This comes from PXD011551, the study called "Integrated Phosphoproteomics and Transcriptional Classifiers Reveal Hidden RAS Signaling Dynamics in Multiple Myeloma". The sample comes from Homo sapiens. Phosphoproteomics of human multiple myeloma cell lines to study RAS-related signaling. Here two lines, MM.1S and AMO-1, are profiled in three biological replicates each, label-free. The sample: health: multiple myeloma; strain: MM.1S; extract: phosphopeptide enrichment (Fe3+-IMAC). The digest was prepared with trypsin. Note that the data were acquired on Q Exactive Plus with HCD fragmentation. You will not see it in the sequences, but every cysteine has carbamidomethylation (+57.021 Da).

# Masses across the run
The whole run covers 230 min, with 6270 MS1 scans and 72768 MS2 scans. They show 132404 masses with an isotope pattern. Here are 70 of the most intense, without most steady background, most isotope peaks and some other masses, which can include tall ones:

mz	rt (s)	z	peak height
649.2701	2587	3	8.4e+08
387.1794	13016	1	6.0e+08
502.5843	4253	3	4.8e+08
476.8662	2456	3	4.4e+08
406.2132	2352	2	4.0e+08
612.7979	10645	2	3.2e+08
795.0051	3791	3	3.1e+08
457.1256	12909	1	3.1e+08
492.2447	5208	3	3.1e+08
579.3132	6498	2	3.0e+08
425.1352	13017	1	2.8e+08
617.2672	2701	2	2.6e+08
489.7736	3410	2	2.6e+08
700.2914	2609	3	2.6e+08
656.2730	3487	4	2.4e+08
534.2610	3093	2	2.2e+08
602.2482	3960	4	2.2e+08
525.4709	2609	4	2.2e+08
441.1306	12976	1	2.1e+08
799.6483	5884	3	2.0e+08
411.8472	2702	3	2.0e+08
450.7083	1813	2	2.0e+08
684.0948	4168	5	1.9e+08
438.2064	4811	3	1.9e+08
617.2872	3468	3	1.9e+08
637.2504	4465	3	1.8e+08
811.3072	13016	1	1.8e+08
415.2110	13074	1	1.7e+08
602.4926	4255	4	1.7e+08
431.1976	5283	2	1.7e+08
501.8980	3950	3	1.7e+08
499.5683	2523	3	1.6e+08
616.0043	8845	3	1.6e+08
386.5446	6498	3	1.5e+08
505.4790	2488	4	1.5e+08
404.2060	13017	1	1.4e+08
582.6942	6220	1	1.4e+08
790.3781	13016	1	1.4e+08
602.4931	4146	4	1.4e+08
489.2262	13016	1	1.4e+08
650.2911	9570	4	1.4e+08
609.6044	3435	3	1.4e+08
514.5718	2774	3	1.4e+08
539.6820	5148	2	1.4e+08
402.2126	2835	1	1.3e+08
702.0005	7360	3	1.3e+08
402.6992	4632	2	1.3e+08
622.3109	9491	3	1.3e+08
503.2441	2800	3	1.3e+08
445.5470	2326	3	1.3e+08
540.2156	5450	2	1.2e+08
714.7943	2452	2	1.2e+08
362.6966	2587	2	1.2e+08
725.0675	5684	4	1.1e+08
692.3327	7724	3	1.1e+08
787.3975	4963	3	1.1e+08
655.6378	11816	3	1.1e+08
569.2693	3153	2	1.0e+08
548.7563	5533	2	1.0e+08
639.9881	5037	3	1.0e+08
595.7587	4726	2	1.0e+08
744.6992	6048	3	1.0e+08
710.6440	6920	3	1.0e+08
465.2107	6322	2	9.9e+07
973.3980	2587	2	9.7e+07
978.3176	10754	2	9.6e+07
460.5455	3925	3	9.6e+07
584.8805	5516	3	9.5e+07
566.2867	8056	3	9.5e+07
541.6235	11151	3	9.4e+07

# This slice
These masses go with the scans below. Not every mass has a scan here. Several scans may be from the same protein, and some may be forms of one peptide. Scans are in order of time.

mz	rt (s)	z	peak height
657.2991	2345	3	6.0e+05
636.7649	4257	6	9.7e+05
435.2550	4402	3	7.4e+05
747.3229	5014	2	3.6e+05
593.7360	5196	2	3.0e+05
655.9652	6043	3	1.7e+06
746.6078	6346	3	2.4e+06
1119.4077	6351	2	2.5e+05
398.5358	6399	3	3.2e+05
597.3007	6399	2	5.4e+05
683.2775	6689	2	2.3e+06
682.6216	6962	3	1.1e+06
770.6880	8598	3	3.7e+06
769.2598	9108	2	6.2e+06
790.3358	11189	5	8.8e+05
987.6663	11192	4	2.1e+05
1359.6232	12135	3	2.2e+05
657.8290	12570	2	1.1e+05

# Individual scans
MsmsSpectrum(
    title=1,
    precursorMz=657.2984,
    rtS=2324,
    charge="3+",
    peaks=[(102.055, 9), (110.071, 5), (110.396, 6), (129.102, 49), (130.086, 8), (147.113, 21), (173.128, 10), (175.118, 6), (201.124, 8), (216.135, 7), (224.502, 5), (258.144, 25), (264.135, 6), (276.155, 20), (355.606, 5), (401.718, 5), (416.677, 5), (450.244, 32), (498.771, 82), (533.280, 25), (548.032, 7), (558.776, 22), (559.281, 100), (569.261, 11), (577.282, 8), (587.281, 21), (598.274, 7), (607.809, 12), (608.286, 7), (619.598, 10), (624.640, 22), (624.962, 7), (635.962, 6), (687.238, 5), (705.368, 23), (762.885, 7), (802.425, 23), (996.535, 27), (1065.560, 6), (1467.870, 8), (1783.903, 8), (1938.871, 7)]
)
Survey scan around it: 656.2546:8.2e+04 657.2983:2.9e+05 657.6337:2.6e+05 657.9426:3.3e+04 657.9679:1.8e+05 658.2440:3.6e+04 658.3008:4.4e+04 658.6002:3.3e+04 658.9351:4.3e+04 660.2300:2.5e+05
Proposed sequence: LSM[Oxidation]EDSKS[Phospho]PPPKATEEK, 99%
Protein: Regulation of nuclear pre-mRNA domain-containing protein 1B (RPRD1B, Q9NQG5)
Assigned peaks: Imm-E = 102.055 | y1-H2O = 129.102 | y1-NH3 = 130.086 | y1 = 147.113 | a2 = 173.128 | b2 = 201.124 | internal SK = 216.135 | y2-H2O = 258.144 | y2 = 276.155 | y7^2+ = 401.718 | y8^2+ = 450.244 | y9^2+ = 498.771 | y10-H3PO4^2+ = 533.280 | y5 = 577.282 | precursor-H3PO4^3+ = 624.640 | precursor-CH4SO^3+ = 635.962 | y14-H3PO4^2+ = 762.885 | y7 = 802.425 | y9 = 996.535 | y10-H3PO4 = 1065.560

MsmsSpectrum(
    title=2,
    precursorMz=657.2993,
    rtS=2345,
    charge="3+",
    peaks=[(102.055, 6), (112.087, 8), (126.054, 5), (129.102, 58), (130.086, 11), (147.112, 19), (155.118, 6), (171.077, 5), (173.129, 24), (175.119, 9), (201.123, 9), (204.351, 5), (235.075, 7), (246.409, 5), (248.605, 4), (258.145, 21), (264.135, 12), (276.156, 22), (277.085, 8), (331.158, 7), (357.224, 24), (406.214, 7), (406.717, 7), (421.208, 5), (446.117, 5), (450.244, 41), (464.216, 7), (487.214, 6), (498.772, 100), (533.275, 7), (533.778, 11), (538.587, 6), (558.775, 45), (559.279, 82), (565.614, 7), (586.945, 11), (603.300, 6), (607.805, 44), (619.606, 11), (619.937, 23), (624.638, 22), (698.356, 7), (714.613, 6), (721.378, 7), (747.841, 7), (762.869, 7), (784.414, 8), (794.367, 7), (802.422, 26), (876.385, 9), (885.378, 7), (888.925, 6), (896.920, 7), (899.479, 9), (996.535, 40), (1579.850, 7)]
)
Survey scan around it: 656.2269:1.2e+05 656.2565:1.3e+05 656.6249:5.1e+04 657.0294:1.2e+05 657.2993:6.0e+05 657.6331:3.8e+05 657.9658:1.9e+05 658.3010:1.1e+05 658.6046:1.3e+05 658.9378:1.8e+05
The same precursor as scan 1 and at about the same time. Shared peaks include that scan's b2, y1, y2, y7, y8^2+, y9 and y9^2+.
Proposed sequence: LSM[Oxidation]EDSKS[Phospho]PPPKATEEK, 85% or LSM[Oxidation]EDS[Phospho]KSPPPKATEEK, 15%
The site of the modification is ambiguous.
Protein: Regulation of nuclear pre-mRNA domain-containing protein 1B (RPRD1B, Q9NQG5)
Assigned peaks (top candidate): Imm-E = 102.055 | y1-H2O = 129.102 | y1-NH3 = 130.086 | y1 = 147.112 | a2 = 173.129 | b2 = 201.123 | internal SM[Oxidation] = 235.075 | y2-H2O = 258.145 | y2 = 276.156 | internal M[Oxidation]E = 277.085 | internal DSK = 331.158 | y8^2+ = 450.244 | b9-H3PO4^2+ = 487.214 | y9^2+ = 498.772 | y10-H3PO4^2+ = 533.275 | y16^3+ = 619.606 | y16^3+ iso1 = 619.937 | precursor-H3PO4^3+ = 624.638 | y13-H3PO4^2+ = 698.356 | y14-H3PO4^2+ = 762.869 | y7-H2O = 784.414 | y7 = 802.422 | b8-H3PO4 = 876.385 | y15^2+ = 885.378 | y8 = 899.479 | y9 = 996.535

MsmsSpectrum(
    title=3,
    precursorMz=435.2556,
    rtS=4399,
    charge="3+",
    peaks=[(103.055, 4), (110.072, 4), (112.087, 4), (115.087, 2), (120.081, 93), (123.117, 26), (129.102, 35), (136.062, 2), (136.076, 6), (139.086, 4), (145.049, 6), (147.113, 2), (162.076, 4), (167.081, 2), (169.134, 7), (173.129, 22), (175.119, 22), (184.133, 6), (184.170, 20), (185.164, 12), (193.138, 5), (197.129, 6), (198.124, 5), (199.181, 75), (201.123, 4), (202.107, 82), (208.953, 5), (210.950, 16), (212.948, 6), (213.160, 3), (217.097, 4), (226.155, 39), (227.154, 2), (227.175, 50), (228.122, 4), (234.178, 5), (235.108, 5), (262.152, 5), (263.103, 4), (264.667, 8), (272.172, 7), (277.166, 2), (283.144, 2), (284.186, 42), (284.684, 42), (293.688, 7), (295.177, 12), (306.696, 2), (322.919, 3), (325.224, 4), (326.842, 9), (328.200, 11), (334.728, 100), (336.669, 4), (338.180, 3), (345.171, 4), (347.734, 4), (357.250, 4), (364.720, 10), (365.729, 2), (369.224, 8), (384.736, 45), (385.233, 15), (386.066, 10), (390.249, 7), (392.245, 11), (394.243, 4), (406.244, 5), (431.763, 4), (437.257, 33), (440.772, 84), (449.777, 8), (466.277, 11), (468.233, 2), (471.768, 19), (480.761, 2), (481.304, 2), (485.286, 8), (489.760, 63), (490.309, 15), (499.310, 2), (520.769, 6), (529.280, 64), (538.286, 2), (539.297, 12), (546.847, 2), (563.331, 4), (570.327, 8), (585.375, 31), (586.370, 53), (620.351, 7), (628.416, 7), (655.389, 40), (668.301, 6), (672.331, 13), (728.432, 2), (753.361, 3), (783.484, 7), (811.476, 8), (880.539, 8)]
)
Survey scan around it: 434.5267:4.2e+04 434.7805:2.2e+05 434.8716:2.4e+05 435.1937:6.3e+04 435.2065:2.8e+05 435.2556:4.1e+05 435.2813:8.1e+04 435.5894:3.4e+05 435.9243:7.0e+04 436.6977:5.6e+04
Proposed sequence: ILVPKS[Phospho]PVKSR, 99%
Protein: Chromodomain Y-like protein (CDYL, Q9Y232)
Assigned peaks: Imm-R-NH3 = 112.087 | y1 = 175.119 | a2 = 199.181 | b2 = 227.175 | y2 = 262.152 | y5-H2O^2+ = 284.684 | y5^2+ = 293.688 | internal VPK = 325.224 | y8^3+ = 326.842 | y6-H3PO4^2+ = 328.200 | y3 = 390.249 | y7-H3PO4^2+ = 392.245 | y8-H3PO4^2+ = 440.772 | y8-H2O^2+ = 480.761 | y8^2+ = 489.760 | y9-H3PO4^2+ = 490.309 | y9^2+ = 539.297 | y10-H3PO4^2+ = 546.847 | y5 = 586.370 | y6-H3PO4 = 655.389 | y6 = 753.361 | y7-H3PO4 = 783.484 | y8-H3PO4 = 880.539

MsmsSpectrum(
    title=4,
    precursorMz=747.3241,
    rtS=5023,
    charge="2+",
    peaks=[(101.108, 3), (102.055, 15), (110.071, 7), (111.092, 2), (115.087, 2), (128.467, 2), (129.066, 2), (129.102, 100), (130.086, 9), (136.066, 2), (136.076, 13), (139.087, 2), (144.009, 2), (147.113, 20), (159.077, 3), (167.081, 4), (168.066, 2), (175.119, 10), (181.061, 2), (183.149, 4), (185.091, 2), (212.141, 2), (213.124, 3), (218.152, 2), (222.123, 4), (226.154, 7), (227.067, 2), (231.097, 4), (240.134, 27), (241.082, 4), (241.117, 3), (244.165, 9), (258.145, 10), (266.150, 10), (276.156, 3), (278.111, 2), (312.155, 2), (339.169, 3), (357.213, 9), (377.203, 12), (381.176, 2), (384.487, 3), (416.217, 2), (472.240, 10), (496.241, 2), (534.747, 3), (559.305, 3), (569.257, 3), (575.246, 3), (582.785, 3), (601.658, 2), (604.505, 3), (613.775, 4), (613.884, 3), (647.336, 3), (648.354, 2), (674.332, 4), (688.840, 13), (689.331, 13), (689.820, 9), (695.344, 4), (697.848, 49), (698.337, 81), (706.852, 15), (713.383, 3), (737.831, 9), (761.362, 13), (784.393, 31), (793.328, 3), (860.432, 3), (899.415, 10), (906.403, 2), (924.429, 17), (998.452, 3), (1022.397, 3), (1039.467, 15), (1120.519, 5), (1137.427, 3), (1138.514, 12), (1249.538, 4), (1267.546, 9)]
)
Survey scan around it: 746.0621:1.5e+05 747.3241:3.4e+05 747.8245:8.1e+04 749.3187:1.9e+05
Proposed sequence: KEVDYSDS[Phospho]LTEK, 85% or KEVDYS[Phospho]DSLTEK, 10%
The site of the modification is ambiguous.
Protein: SWI/SNF-related matrix-associated actin-dependent regulator of chromatin subfamily A member 4 (SMARCA4, P51532)
Assigned peaks (top candidate): a1 = 101.108 | Imm-E = 102.055 | y1-H2O = 129.102 | y1-NH3 = 130.086 | Imm-Y = 136.076 | y1 = 147.113 | internal TE = 231.097 | b2-H2O = 240.134 | b2-NH3 = 241.117 | b2 = 258.145 | y2 = 276.156 | b3 = 357.213 | y3 = 377.203 | b4 = 472.240 | y5-H3PO4 = 559.305 | y6-H3PO4 = 674.332 | precursor-H3PO4^2+ = 698.337 | y7-H3PO4 = 761.362 | y8-H3PO4 = 924.429 | y9-H3PO4 = 1039.467 | b10-H3PO4 = 1120.519 | y9 = 1137.427

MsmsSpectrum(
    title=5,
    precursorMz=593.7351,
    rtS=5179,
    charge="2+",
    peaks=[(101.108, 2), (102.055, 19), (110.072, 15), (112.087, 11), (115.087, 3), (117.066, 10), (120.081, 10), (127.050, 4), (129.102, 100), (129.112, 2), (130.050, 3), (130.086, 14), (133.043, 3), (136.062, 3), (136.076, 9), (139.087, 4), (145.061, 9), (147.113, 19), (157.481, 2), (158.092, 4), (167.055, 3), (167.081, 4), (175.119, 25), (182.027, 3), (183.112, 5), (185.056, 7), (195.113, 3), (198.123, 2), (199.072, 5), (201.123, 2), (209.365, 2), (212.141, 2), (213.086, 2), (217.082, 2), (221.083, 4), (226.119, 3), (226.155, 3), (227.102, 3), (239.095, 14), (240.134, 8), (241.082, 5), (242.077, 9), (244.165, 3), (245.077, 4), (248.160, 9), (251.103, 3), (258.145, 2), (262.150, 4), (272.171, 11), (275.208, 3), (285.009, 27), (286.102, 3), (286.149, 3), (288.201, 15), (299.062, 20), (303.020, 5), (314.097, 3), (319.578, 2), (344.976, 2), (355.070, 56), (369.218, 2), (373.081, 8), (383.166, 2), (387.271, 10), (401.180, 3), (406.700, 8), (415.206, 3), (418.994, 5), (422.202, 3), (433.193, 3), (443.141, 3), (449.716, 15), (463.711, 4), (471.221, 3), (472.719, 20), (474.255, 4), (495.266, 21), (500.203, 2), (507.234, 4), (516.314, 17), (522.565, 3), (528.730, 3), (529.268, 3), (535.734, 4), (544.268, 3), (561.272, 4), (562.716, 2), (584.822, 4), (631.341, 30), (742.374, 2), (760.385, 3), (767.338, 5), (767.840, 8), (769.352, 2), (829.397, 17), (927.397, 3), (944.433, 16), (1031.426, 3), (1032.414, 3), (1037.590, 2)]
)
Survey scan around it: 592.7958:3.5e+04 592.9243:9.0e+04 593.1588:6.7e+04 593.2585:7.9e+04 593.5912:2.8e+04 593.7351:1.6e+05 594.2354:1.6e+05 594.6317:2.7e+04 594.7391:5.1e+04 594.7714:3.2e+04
Proposed sequence: GSDS[Phospho]EDEVLR, 99%
Protein: RNA polymerase-associated protein LEO1 (LEO1, Q8WVC0)
Assigned peaks: Imm-E = 102.055 | Imm-R-NH3 = 112.087 | a2 = 117.066 | b2-H2O = 127.050 | Imm-R = 129.112 | b2 = 145.061 | y1-NH3 = 158.092 | y1 = 175.119 | b3-H2O = 242.077 | y2 = 288.201 | y3 = 387.271 | y7-H3PO4^2+ = 415.206 | y8-H3PO4^2+ = 472.719 | y4 = 516.314 | y5 = 631.341 | y6-H2O = 742.374 | y6 = 760.385 | y7-H3PO4 = 829.397 | y8-H3PO4 = 944.433

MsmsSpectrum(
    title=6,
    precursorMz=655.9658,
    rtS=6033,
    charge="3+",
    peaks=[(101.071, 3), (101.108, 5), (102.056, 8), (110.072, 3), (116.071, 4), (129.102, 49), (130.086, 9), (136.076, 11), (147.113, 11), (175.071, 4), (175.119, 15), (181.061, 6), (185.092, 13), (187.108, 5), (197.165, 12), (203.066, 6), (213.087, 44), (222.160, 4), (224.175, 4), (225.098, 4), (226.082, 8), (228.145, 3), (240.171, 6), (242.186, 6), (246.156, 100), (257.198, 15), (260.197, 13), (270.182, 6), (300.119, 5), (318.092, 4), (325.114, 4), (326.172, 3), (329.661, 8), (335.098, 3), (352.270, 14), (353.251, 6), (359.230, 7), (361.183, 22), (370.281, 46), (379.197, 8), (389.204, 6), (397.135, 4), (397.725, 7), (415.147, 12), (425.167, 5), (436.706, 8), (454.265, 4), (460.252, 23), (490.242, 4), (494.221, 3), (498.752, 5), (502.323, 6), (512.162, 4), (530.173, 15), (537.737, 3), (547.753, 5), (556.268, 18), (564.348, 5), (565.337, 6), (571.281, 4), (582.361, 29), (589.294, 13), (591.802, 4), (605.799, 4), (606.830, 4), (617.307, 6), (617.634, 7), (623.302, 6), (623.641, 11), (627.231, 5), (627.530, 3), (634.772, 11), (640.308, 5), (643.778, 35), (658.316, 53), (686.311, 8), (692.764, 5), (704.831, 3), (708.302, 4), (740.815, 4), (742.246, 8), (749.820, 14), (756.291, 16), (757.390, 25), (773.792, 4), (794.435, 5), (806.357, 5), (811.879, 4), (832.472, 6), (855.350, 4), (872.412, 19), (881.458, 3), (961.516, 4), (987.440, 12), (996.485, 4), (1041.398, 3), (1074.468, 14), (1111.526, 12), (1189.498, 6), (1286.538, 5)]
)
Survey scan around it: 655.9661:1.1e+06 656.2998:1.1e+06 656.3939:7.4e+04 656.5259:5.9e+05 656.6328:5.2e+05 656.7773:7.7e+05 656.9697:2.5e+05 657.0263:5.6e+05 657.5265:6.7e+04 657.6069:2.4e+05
Proposed sequence: KKIPDPDSDDVS[Phospho]EVDAR, 99%
Protein: SWI/SNF-related matrix-associated actin-dependent regulator of chromatin subfamily A member 4 (SMARCA4, P51532)
Assigned peaks: a1 = 101.108 | Imm-E = 102.056 | b2^2+ = 129.102 | internal DS-CO = 175.071 | y1 = 175.119 | internal PD-CO = 185.092 | internal DS = 203.066 | internal PD = 213.087 | y2-H2O = 228.145 | b2-NH3 = 240.171 | internal KI = 242.186 | y2 = 246.156 | b2 = 257.198 | internal PDS = 300.119 | internal DSD = 318.092 | internal IPD = 326.172 | y6-H3PO4^2+ = 329.661 | b3-H2O = 352.270 | b3-NH3 = 353.251 | y3 = 361.183 | b3 = 370.281 | y7-H3PO4^2+ = 379.197 | b7^2+ = 397.725 | internal DPDS = 415.147 | internal PDPD = 425.167 | y8-H3PO4^2+ = 436.706 | internal KIPD = 454.265 | y4 = 460.252 | b9-NH3^2+ = 490.242 | y9-H3PO4^2+ = 494.221 | b9^2+ = 498.752 | internal PDSDD = 530.173 | y10-H3PO4^2+ = 537.737 | b10-NH3^2+ = 547.753 | b10^2+ = 556.268 | b5-H2O = 564.348 | b5-NH3 = 565.337 | y5-H2O = 571.281 | b5 = 582.361 | y5 = 589.294 | b11^2+ = 605.799 | precursor-H3PO4^3+ = 623.302 | precursor-H3PO4^3+ iso1 = 623.641 | b12-H3PO4^2+ = 640.308 | y12-H3PO4^2+ = 643.778 | y6-H3PO4 = 658.316 | y12^2+ = 692.764 | b13-H3PO4^2+ = 704.831 | y14-H3PO4^2+ = 749.820 | y6 = 756.291 | y7-H3PO4 = 757.390 | b7 = 794.435 | y15-H3PO4^2+ = 806.357 | b15-H3PO4^2+ = 811.879 | y7 = 855.350 | y8-H3PO4 = 872.412 | y9-H3PO4 = 987.440 | y10-H3PO4 = 1074.468 | b10 = 1111.526 | y11-H3PO4 = 1189.498 | y12-H3PO4 = 1286.538

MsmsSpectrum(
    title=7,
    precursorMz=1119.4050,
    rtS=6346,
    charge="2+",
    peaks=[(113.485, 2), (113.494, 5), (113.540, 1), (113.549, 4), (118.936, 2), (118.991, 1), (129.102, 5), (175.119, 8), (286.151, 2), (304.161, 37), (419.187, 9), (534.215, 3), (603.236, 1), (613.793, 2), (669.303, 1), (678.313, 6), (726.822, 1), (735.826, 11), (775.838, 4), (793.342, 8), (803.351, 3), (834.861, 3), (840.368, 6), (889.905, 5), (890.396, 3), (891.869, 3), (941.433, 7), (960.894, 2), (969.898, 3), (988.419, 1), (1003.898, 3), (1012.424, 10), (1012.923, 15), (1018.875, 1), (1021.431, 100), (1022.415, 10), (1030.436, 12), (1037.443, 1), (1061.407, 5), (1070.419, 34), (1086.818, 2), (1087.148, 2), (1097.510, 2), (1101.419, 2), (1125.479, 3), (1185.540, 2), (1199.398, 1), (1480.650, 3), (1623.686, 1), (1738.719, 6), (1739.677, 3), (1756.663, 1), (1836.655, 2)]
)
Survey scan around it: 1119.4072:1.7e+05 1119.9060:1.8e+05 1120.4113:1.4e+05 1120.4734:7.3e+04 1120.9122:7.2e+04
Proposed sequence: MQNT[Phospho]DDEERPQLS[Phospho]DDER, 99%
Protein: RNA polymerase-associated protein LEO1 (LEO1, Q8WVC0)
Assigned peaks: y1 = 175.119 | y2-H2O = 286.151 | y2 = 304.161 | y3 = 419.187 | y4 = 534.215 | y5-H3PO4 = 603.236 | y10-H3PO4^2+ = 613.793 | y11-H3PO4^2+ = 678.313 | y12-H3PO4^2+ = 735.826 | y13-H3PO4^2+ = 793.342 | y8-H3PO4 = 941.433 | precursor-H3PO4^2+ = 1070.419 | b9-H3PO4 = 1101.419 | b9 = 1199.398

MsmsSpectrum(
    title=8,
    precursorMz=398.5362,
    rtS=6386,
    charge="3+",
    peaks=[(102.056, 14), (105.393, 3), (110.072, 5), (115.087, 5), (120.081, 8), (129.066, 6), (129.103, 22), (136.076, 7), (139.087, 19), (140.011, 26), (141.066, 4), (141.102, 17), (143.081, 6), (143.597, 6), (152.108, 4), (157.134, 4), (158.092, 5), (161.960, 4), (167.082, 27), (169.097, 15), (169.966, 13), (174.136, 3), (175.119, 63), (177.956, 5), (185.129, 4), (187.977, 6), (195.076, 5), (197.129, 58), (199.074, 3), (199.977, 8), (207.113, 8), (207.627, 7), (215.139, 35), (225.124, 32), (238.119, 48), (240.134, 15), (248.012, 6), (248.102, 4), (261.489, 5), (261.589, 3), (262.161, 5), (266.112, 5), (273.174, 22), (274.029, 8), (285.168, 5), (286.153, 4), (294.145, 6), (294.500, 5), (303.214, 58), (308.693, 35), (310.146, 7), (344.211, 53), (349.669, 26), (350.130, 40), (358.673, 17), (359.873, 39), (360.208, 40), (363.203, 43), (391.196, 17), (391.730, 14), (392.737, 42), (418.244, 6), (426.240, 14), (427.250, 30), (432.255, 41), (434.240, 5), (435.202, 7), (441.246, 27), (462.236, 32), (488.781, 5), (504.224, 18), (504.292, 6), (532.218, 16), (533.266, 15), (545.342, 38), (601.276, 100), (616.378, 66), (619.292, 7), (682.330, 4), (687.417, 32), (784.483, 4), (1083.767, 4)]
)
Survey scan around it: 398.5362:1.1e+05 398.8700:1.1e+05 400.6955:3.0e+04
Proposed sequence: ELS[Phospho]PAALEKR, 99%
Protein: Surfeit locus protein 6 (SURF6, O75683)
Assigned peaks: a1 = 102.056 | y2-NH3^2+ = 143.597 | y2^2+ = 152.108 | y1-NH3 = 158.092 | y1 = 175.119 | y3-H2O^2+ = 207.627 | a2 = 215.139 | b2-H2O = 225.124 | internal PAA = 240.134 | y7^3+ = 262.161 | y4^2+ = 273.174 | y2 = 303.214 | y5^2+ = 308.693 | y6^2+ = 344.211 | y7^2+ = 392.737 | y8-H3PO4^2+ = 427.250 | y3 = 432.255 | y4 = 545.342 | y5 = 616.378 | y6 = 687.417

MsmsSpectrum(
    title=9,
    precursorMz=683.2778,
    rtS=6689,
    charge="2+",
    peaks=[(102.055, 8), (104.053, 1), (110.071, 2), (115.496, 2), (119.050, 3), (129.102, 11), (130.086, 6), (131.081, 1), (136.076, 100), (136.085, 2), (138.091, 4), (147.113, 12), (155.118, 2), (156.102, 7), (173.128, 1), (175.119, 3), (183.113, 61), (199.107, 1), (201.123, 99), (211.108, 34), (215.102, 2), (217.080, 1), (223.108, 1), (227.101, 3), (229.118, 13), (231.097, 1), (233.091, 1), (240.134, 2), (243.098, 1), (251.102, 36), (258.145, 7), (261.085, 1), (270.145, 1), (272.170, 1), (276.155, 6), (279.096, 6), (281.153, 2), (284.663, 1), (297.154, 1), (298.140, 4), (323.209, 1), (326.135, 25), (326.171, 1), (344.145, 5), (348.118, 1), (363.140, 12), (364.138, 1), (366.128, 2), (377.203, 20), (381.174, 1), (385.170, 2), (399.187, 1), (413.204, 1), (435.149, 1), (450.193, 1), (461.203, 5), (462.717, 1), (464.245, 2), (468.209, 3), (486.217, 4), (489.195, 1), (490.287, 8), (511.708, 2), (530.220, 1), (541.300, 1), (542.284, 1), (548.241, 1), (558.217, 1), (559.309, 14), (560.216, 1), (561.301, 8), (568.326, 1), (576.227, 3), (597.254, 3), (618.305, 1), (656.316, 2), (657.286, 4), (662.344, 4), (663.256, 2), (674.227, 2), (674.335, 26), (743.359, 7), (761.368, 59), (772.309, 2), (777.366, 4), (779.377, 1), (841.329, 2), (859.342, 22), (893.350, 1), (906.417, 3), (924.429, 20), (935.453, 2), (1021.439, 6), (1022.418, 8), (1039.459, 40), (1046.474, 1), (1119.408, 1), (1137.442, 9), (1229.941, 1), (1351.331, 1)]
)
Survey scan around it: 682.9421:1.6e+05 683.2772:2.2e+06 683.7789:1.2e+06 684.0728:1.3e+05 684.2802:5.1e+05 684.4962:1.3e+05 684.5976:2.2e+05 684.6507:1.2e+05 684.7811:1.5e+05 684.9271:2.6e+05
Against scan 4, this peptide measures about 128.09 Da lighter. Shared peaks include scan 4's y1, y2, y3 and y9. Shifted by that mass: scan 4's b3 to 229.118 (b2 here), b4 to 344.145 (b3 here).
Proposed sequence: EVDYSDS[Phospho]LTEK, 99%
Protein: SWI/SNF-related matrix-associated actin-dependent regulator of chromatin subfamily A member 4 (SMARCA4, P51532)
Assigned peaks: a1 = 102.055 | y1-H2O = 129.102 | y1-NH3 = 130.086 | Imm-Y = 136.076 | y1 = 147.113 | a2 = 201.123 | b2-H2O = 211.108 | internal VD = 215.102 | internal YS-CO = 223.108 | b2 = 229.118 | internal TE = 231.097 | internal YS-H2O = 233.091 | internal YS = 251.102 | y2-H2O = 258.145 | y2 = 276.155 | internal DY = 279.096 | b3-H2O = 326.135 | b3 = 344.145 | internal DYS-H2O = 348.118 | internal DYS = 366.128 | y3 = 377.203 | y8-H3PO4^2+ = 462.717 | b4-H2O = 489.195 | y4 = 490.287 | y8^2+ = 511.708 | y5-H3PO4 = 559.309 | y9-H2O^2+ = 560.216 | b5-H2O = 576.227 | y5 = 657.286 | y6-H3PO4 = 674.335 | y7-H3PO4 = 761.368 | y6 = 772.309 | y7-H2O = 841.329 | y7 = 859.342 | y8-H3PO4 = 924.429 | y8 = 1022.418 | y9-H3PO4 = 1039.459 | y9 = 1137.442

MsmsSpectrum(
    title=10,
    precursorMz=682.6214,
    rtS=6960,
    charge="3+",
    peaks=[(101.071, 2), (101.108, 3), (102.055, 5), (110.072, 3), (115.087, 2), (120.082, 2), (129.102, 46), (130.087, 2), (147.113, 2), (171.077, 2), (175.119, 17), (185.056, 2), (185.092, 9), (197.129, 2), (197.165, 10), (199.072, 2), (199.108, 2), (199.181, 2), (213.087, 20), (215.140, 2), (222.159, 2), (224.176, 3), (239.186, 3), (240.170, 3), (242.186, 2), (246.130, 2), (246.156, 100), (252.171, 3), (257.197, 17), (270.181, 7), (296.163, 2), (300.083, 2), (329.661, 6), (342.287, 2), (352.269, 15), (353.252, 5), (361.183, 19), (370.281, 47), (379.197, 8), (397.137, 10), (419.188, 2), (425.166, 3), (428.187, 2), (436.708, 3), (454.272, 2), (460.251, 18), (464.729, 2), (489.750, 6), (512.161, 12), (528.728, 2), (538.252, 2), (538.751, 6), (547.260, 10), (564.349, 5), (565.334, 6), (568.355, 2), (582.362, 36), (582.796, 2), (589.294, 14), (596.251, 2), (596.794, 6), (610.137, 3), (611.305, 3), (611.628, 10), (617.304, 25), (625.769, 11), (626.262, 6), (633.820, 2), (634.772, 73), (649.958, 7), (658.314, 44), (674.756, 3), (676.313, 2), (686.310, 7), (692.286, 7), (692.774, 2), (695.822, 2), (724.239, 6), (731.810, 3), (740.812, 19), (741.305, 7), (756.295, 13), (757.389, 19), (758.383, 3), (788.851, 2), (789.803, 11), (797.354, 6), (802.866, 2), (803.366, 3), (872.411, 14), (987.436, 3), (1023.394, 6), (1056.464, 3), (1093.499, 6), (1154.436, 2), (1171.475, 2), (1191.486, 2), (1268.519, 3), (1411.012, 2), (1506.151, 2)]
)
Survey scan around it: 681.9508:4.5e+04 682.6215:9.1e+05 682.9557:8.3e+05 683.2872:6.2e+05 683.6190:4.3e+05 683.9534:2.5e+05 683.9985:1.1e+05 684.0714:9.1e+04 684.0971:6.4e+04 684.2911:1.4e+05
Compared with scan 6, this peptide measures about 79.97 Da heavier. The peaks in common include scan 6's b3, b5, y1, y2, y3, y4, y5 and y6. Moved by the same mass, divided by the ion's charge: scan 6's b10 to 1191.486, b10^2+ to 596.251.
Proposed sequence: KKIPDPDS[Phospho]DDVS[Phospho]EVDAR, 99%
Protein: SWI/SNF-related matrix-associated actin-dependent regulator of chromatin subfamily A member 4 (SMARCA4, P51532)
Assigned peaks: a1 = 101.108 | Imm-E = 102.055 | b2^2+ = 129.102 | y1 = 175.119 | internal PD-CO = 185.092 | internal PD = 213.087 | b2-H2O = 239.186 | b2-NH3 = 240.170 | internal KI = 242.186 | y2 = 246.156 | b2 = 257.197 | y6-H3PO4^2+ = 329.661 | a3 = 342.287 | b3-H2O = 352.269 | b3-NH3 = 353.252 | y3 = 361.183 | b3 = 370.281 | y7-H3PO4^2+ = 379.197 | internal PDPD = 425.166 | y7^2+ = 428.187 | y8-H3PO4^2+ = 436.708 | y4 = 460.251 | b9-H3PO4^2+ = 489.750 | b10-H3PO4^2+ = 547.260 | b5-H2O = 564.349 | b5-NH3 = 565.334 | b5 = 582.362 | y5 = 589.294 | b10^2+ = 596.251 | b11-H3PO4^2+ = 596.794 | internal PDS[Phospho]DD = 610.137 | precursor-H3PO4^3+ = 649.958 | y6-H3PO4 = 658.314 | y12-NH3^2+ = 724.239 | y6 = 756.295 | y7-H3PO4 = 757.389 | y14-H3PO4^2+ = 789.803 | y8-H3PO4 = 872.411 | y9-H3PO4 = 987.436 | y10-H3PO4 = 1154.436 | b10 = 1191.486

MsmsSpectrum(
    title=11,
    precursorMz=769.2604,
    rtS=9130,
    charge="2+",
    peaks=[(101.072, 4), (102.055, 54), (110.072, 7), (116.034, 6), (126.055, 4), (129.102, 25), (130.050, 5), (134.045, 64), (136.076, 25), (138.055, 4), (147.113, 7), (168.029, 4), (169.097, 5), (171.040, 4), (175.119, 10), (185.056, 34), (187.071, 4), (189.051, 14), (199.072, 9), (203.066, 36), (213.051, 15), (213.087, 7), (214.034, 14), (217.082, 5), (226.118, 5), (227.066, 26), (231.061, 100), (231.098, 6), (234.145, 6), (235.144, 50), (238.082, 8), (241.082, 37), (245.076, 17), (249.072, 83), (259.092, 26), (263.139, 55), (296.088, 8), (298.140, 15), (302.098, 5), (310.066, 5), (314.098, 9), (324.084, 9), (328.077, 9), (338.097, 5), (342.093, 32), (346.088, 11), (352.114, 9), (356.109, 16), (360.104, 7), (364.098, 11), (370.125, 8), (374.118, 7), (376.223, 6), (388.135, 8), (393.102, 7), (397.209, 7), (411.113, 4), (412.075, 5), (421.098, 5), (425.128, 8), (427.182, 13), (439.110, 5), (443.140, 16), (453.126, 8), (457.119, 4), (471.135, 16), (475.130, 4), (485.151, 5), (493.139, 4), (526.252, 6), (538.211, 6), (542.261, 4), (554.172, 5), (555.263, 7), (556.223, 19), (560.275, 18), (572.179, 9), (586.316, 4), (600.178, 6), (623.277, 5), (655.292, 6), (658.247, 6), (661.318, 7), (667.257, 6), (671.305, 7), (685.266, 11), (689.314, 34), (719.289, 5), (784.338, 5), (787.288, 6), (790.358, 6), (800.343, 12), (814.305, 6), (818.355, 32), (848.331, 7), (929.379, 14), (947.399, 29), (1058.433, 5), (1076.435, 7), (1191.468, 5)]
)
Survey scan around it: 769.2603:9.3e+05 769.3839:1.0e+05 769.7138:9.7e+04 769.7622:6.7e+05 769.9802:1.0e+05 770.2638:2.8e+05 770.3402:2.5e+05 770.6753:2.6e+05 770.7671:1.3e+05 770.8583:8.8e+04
Proposed sequence: YVIS[Phospho]DEEEEDDD, 99%
Protein: RNA polymerase-associated protein LEO1 (LEO1, Q8WVC0)
Assigned peaks: Imm-E = 102.055 | y1-H2O = 116.034 | y1 = 134.045 | Imm-Y = 136.076 | internal DE-CO = 217.082 | internal DE-H2O = 227.066 | y2-H2O = 231.061 | internal EE-CO = 231.098 | a2 = 235.144 | internal EE-H2O = 241.082 | internal DE = 245.076 | y2 = 249.072 | internal EE = 259.092 | b2 = 263.139 | internal EDD-H2O = 342.093 | y3-H2O = 346.088 | internal DEE-H2O = 356.109 | internal EDD = 360.104 | y3 = 364.098 | internal EEE-H2O = 370.125 | internal DEE = 374.118 | b3 = 376.223 | internal EEE = 388.135 | internal S[Phospho]DE = 412.075 | y4-H2O = 475.130 | y4 = 493.139 | b5-H3PO4 = 560.275 | b5 = 658.247 | b6-H3PO4 = 689.314 | b6 = 787.288 | b7-H3PO4 = 818.355 | b8-H3PO4 = 947.399 | b9-H3PO4 = 1076.435 | b10-H3PO4 = 1191.468

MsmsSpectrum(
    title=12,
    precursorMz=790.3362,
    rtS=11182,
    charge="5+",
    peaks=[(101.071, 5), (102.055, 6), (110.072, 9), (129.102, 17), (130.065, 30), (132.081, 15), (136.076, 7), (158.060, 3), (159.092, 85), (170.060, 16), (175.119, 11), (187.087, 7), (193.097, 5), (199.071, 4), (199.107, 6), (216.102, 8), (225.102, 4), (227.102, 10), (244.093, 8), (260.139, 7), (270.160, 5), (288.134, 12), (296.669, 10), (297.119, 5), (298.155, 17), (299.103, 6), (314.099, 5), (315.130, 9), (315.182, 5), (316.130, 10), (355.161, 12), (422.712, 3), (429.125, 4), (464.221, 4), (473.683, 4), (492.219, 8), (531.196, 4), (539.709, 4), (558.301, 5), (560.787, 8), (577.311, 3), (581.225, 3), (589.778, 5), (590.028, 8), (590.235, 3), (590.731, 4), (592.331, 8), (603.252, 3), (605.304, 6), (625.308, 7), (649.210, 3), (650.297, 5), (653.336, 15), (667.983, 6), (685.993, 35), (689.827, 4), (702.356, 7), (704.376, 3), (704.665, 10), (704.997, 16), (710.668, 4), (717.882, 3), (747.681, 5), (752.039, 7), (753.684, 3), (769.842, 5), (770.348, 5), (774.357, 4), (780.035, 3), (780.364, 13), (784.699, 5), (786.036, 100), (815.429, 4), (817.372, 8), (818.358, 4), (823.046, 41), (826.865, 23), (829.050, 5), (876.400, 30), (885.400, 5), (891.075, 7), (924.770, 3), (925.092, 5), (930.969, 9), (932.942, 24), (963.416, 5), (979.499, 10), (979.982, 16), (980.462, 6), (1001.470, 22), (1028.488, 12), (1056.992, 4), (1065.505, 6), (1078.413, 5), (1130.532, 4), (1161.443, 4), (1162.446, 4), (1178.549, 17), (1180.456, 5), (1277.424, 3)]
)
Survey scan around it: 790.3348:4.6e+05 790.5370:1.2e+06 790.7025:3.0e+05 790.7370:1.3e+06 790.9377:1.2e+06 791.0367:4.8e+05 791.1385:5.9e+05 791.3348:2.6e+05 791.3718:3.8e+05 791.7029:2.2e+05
Proposed sequence: WKGYDS[Phospho]EDDTWEPEQHLVNCEEYIHDFNRR, 95%
Protein: Chromodomain Y-like protein (CDYL, Q9Y232)
Assigned peaks: Imm-Q = 101.071 | Imm-E = 102.055 | Imm-H = 110.072 | Imm-Y = 136.076 | Imm-W = 159.092 | y1 = 175.119 | internal EP-CO = 199.107 | internal EP = 227.102 | internal TW-CO = 260.139 | internal TW = 288.134 | y4^2+ = 296.669 | b2-NH3 = 298.155 | b2 = 315.182 | internal WE = 316.130 | internal PEQ = 355.161 | y6^2+ = 422.712 | internal PEQH = 492.219 | b9-H3PO4^2+ = 539.709 | y8^2+ = 560.787 | b10-H3PO4^2+ = 590.235 | b10-H3PO4^2+ iso1 = 590.731 | y4 = 592.331 | internal PEQHL = 605.304 | y9^2+ = 625.308 | b5 = 650.297 | y15^3+ = 667.983 | y10^2+ = 689.827 | internal PEQHLV = 704.376 | y16^3+ = 710.668 | y17^3+ = 753.684 | y11^2+ = 769.842 | y11^2+ iso1 = 770.348 | y18^3+ = 786.036 | y12-NH3^2+ = 818.358 | y12^2+ = 826.865 | y19^3+ = 829.050 | y13^2+ = 876.400 | y20^3+ = 891.075 | y14^2+ = 932.942 | y15^2+ = 1001.470 | y16-NH3^2+ = 1056.992 | y16^2+ = 1065.505 | b9-H3PO4 = 1078.413 | y18^2+ = 1178.549

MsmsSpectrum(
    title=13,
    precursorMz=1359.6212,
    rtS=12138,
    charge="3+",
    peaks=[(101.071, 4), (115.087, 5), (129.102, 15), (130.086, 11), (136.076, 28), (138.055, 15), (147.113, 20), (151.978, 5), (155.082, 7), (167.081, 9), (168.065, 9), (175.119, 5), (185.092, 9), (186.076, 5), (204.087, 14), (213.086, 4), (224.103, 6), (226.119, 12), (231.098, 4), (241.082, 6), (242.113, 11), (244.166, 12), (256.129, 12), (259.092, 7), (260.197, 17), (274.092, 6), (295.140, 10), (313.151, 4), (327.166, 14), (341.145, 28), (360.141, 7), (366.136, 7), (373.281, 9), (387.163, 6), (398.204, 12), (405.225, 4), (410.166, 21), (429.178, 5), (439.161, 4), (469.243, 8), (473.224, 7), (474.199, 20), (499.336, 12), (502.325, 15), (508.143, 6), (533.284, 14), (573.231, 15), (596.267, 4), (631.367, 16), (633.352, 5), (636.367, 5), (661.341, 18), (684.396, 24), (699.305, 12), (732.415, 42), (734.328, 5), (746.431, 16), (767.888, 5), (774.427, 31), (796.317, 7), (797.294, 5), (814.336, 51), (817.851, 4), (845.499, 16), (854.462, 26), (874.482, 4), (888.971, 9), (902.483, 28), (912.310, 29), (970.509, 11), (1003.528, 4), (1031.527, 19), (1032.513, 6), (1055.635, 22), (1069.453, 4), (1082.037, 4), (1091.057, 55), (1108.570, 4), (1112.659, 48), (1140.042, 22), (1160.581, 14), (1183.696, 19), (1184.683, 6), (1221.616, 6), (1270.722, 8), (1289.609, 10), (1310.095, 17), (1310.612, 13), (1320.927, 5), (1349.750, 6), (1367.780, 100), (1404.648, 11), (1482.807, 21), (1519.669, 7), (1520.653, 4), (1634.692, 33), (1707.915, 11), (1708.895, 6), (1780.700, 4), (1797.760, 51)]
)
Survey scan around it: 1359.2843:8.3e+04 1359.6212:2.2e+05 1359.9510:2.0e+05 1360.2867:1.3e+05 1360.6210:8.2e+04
Proposed sequence: RTFQQIQEEEDDDYPGSYS[Phospho]PQDPSAGPLLTEELIK at M+1, 95%
Protein: Regulation of nuclear pre-mRNA domain-containing protein 1B (RPRD1B, Q9NQG5)
Assigned peaks: Imm-Q = 101.071 | y1-H2O = 129.102 | y1-NH3 = 130.086 | Imm-Y = 136.076 | y1 = 147.113 | internal PG = 155.082 | internal PS-H2O = 167.081 | internal PS = 185.092 | internal DP = 213.086 | internal PGS-H2O = 224.103 | internal PQ = 226.119 | internal TE = 231.098 | internal EE-H2O = 241.082 | internal PGS = 242.113 | internal PSA = 256.129 | internal EE = 259.092 | y2 = 260.197 | internal PSAG = 313.151 | internal PQD = 341.145 | internal TEE = 360.141 | y3 = 373.281 | b3 = 405.225 | internal LTEE = 473.224 | y4 = 502.325 | internal S[Phospho]PQD = 508.143 | b4 = 533.284 | internal PQDPSA = 596.267 | y5 = 631.367 | a5 = 633.352 | b5 = 661.341 | y13^2+ = 684.396 | y6 = 732.415 | a6 = 746.431 | b6 = 774.427 | b13^2+ = 817.851 | y7 = 845.499 | y16^2+ = 854.462 | y17-H3PO4^2+ = 888.971 | b7 = 902.483 | y18-H3PO4^2+ = 970.509 | a8 = 1003.528 | b8 = 1031.527 | y9 = 1055.635 | y21-H3PO4^2+ = 1091.057 | y10 = 1112.659 | y21^2+ = 1140.042 | b9 = 1160.581 | y11 = 1183.696 | y12 = 1270.722 | b10 = 1289.609 | y13 = 1367.780 | b11 = 1404.648 | y14 = 1482.807 | b12 = 1519.669 | b13 = 1634.692 | y16 = 1707.915 | b14 = 1797.760

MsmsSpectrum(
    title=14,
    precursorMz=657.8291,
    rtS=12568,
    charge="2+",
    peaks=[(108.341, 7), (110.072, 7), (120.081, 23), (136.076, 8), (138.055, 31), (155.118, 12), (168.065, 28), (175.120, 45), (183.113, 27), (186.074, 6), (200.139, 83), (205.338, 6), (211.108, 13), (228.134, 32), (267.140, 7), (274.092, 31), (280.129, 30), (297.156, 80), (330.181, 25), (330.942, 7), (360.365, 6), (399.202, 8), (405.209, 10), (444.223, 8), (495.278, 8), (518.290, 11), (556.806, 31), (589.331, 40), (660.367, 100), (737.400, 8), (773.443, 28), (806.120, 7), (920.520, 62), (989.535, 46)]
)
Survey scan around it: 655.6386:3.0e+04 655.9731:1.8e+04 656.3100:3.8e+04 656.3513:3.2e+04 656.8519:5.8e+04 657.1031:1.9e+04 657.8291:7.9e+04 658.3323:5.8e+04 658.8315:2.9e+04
Proposed sequence: NLS[Phospho]FIAALTER, 99%
Protein: Protein phosphatase 1 regulatory subunit 3E (PPP1R3E, Q9H7J1)
Assigned peaks: Imm-F = 120.081 | y1 = 175.120 | a2 = 200.139 | b2-NH3 = 211.108 | b2 = 228.134 | b3-H3PO4 = 297.156 | y3 = 405.209 | b4-H3PO4 = 444.223 | y9-H3PO4^2+ = 495.278 | y4 = 518.290 | y5 = 589.331 | y6 = 660.367 | y8 = 920.520 | y9-H3PO4 = 989.535

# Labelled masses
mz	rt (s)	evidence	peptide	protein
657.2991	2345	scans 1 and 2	LSM[Oxidation]EDSKS[Phospho]PPPKATEEK	RPRD1B
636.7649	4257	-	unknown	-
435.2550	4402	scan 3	ILVPKS[Phospho]PVKSR	CDYL
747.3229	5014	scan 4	KEVDYSDS[Phospho]LTEK (site uncertain)	SMARCA4
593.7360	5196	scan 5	GSDS[Phospho]EDEVLR	LEO1
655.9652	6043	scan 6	KKIPDPDSDDVS[Phospho]EVDAR	SMARCA4
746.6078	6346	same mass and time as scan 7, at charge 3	MQNT[Phospho]DDEERPQLS[Phospho]DDER	LEO1
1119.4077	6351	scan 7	MQNT[Phospho]DDEERPQLS[Phospho]DDER	LEO1
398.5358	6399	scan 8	ELS[Phospho]PAALEKR	SURF6
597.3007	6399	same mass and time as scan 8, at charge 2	ELS[Phospho]PAALEKR	SURF6
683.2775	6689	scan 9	EVDYSDS[Phospho]LTEK	SMARCA4
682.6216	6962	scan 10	KKIPDPDS[Phospho]DDVS[Phospho]EVDAR	SMARCA4
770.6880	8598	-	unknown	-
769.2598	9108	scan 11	YVIS[Phospho]DEEEEDDD	LEO1
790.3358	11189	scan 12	WKGYDS[Phospho]EDDTWEPEQHLVNCEEYIHDFNRR	CDYL
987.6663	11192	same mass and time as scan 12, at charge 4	WKGYDS[Phospho]EDDTWEPEQHLVNCEEYIHDFNRR	CDYL
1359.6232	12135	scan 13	RTFQQIQEEEDDDYPGSYS[Phospho]PQDPSAGPLLTEELIK at M+1	RPRD1B
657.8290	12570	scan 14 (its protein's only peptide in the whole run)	NLS[Phospho]FIAALTER	PPP1R3E (rests on one peptide)

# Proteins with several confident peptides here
- Scans 1, 2 and 13: 2 peptides of Regulation of nuclear pre-mRNA domain-containing protein 1B (RPRD1B, Q9NQG5). These scans cover residues 127-143 and 148-182 of its 326 residues.
- Scans 3 and 12: 2 peptides of Chromodomain Y-like protein (CDYL, Q9Y232). These scans cover residues 83-112 and 196-206 of its 598 residues.
- Scans 4, 6, 9 and 10: 3 peptides of SWI/SNF-related matrix-associated actin-dependent regulator of chromatin subfamily A member 4 (SMARCA4, P51532). These scans cover residues 688-704 and 1375-1386 of its 1647 residues.
- Scans 5, 7 and 11: 3 peptides of RNA polymerase-associated protein LEO1 (LEO1, Q8WVC0). These scans cover residues 185-201, 276-285 and 655-666 of its 666 residues.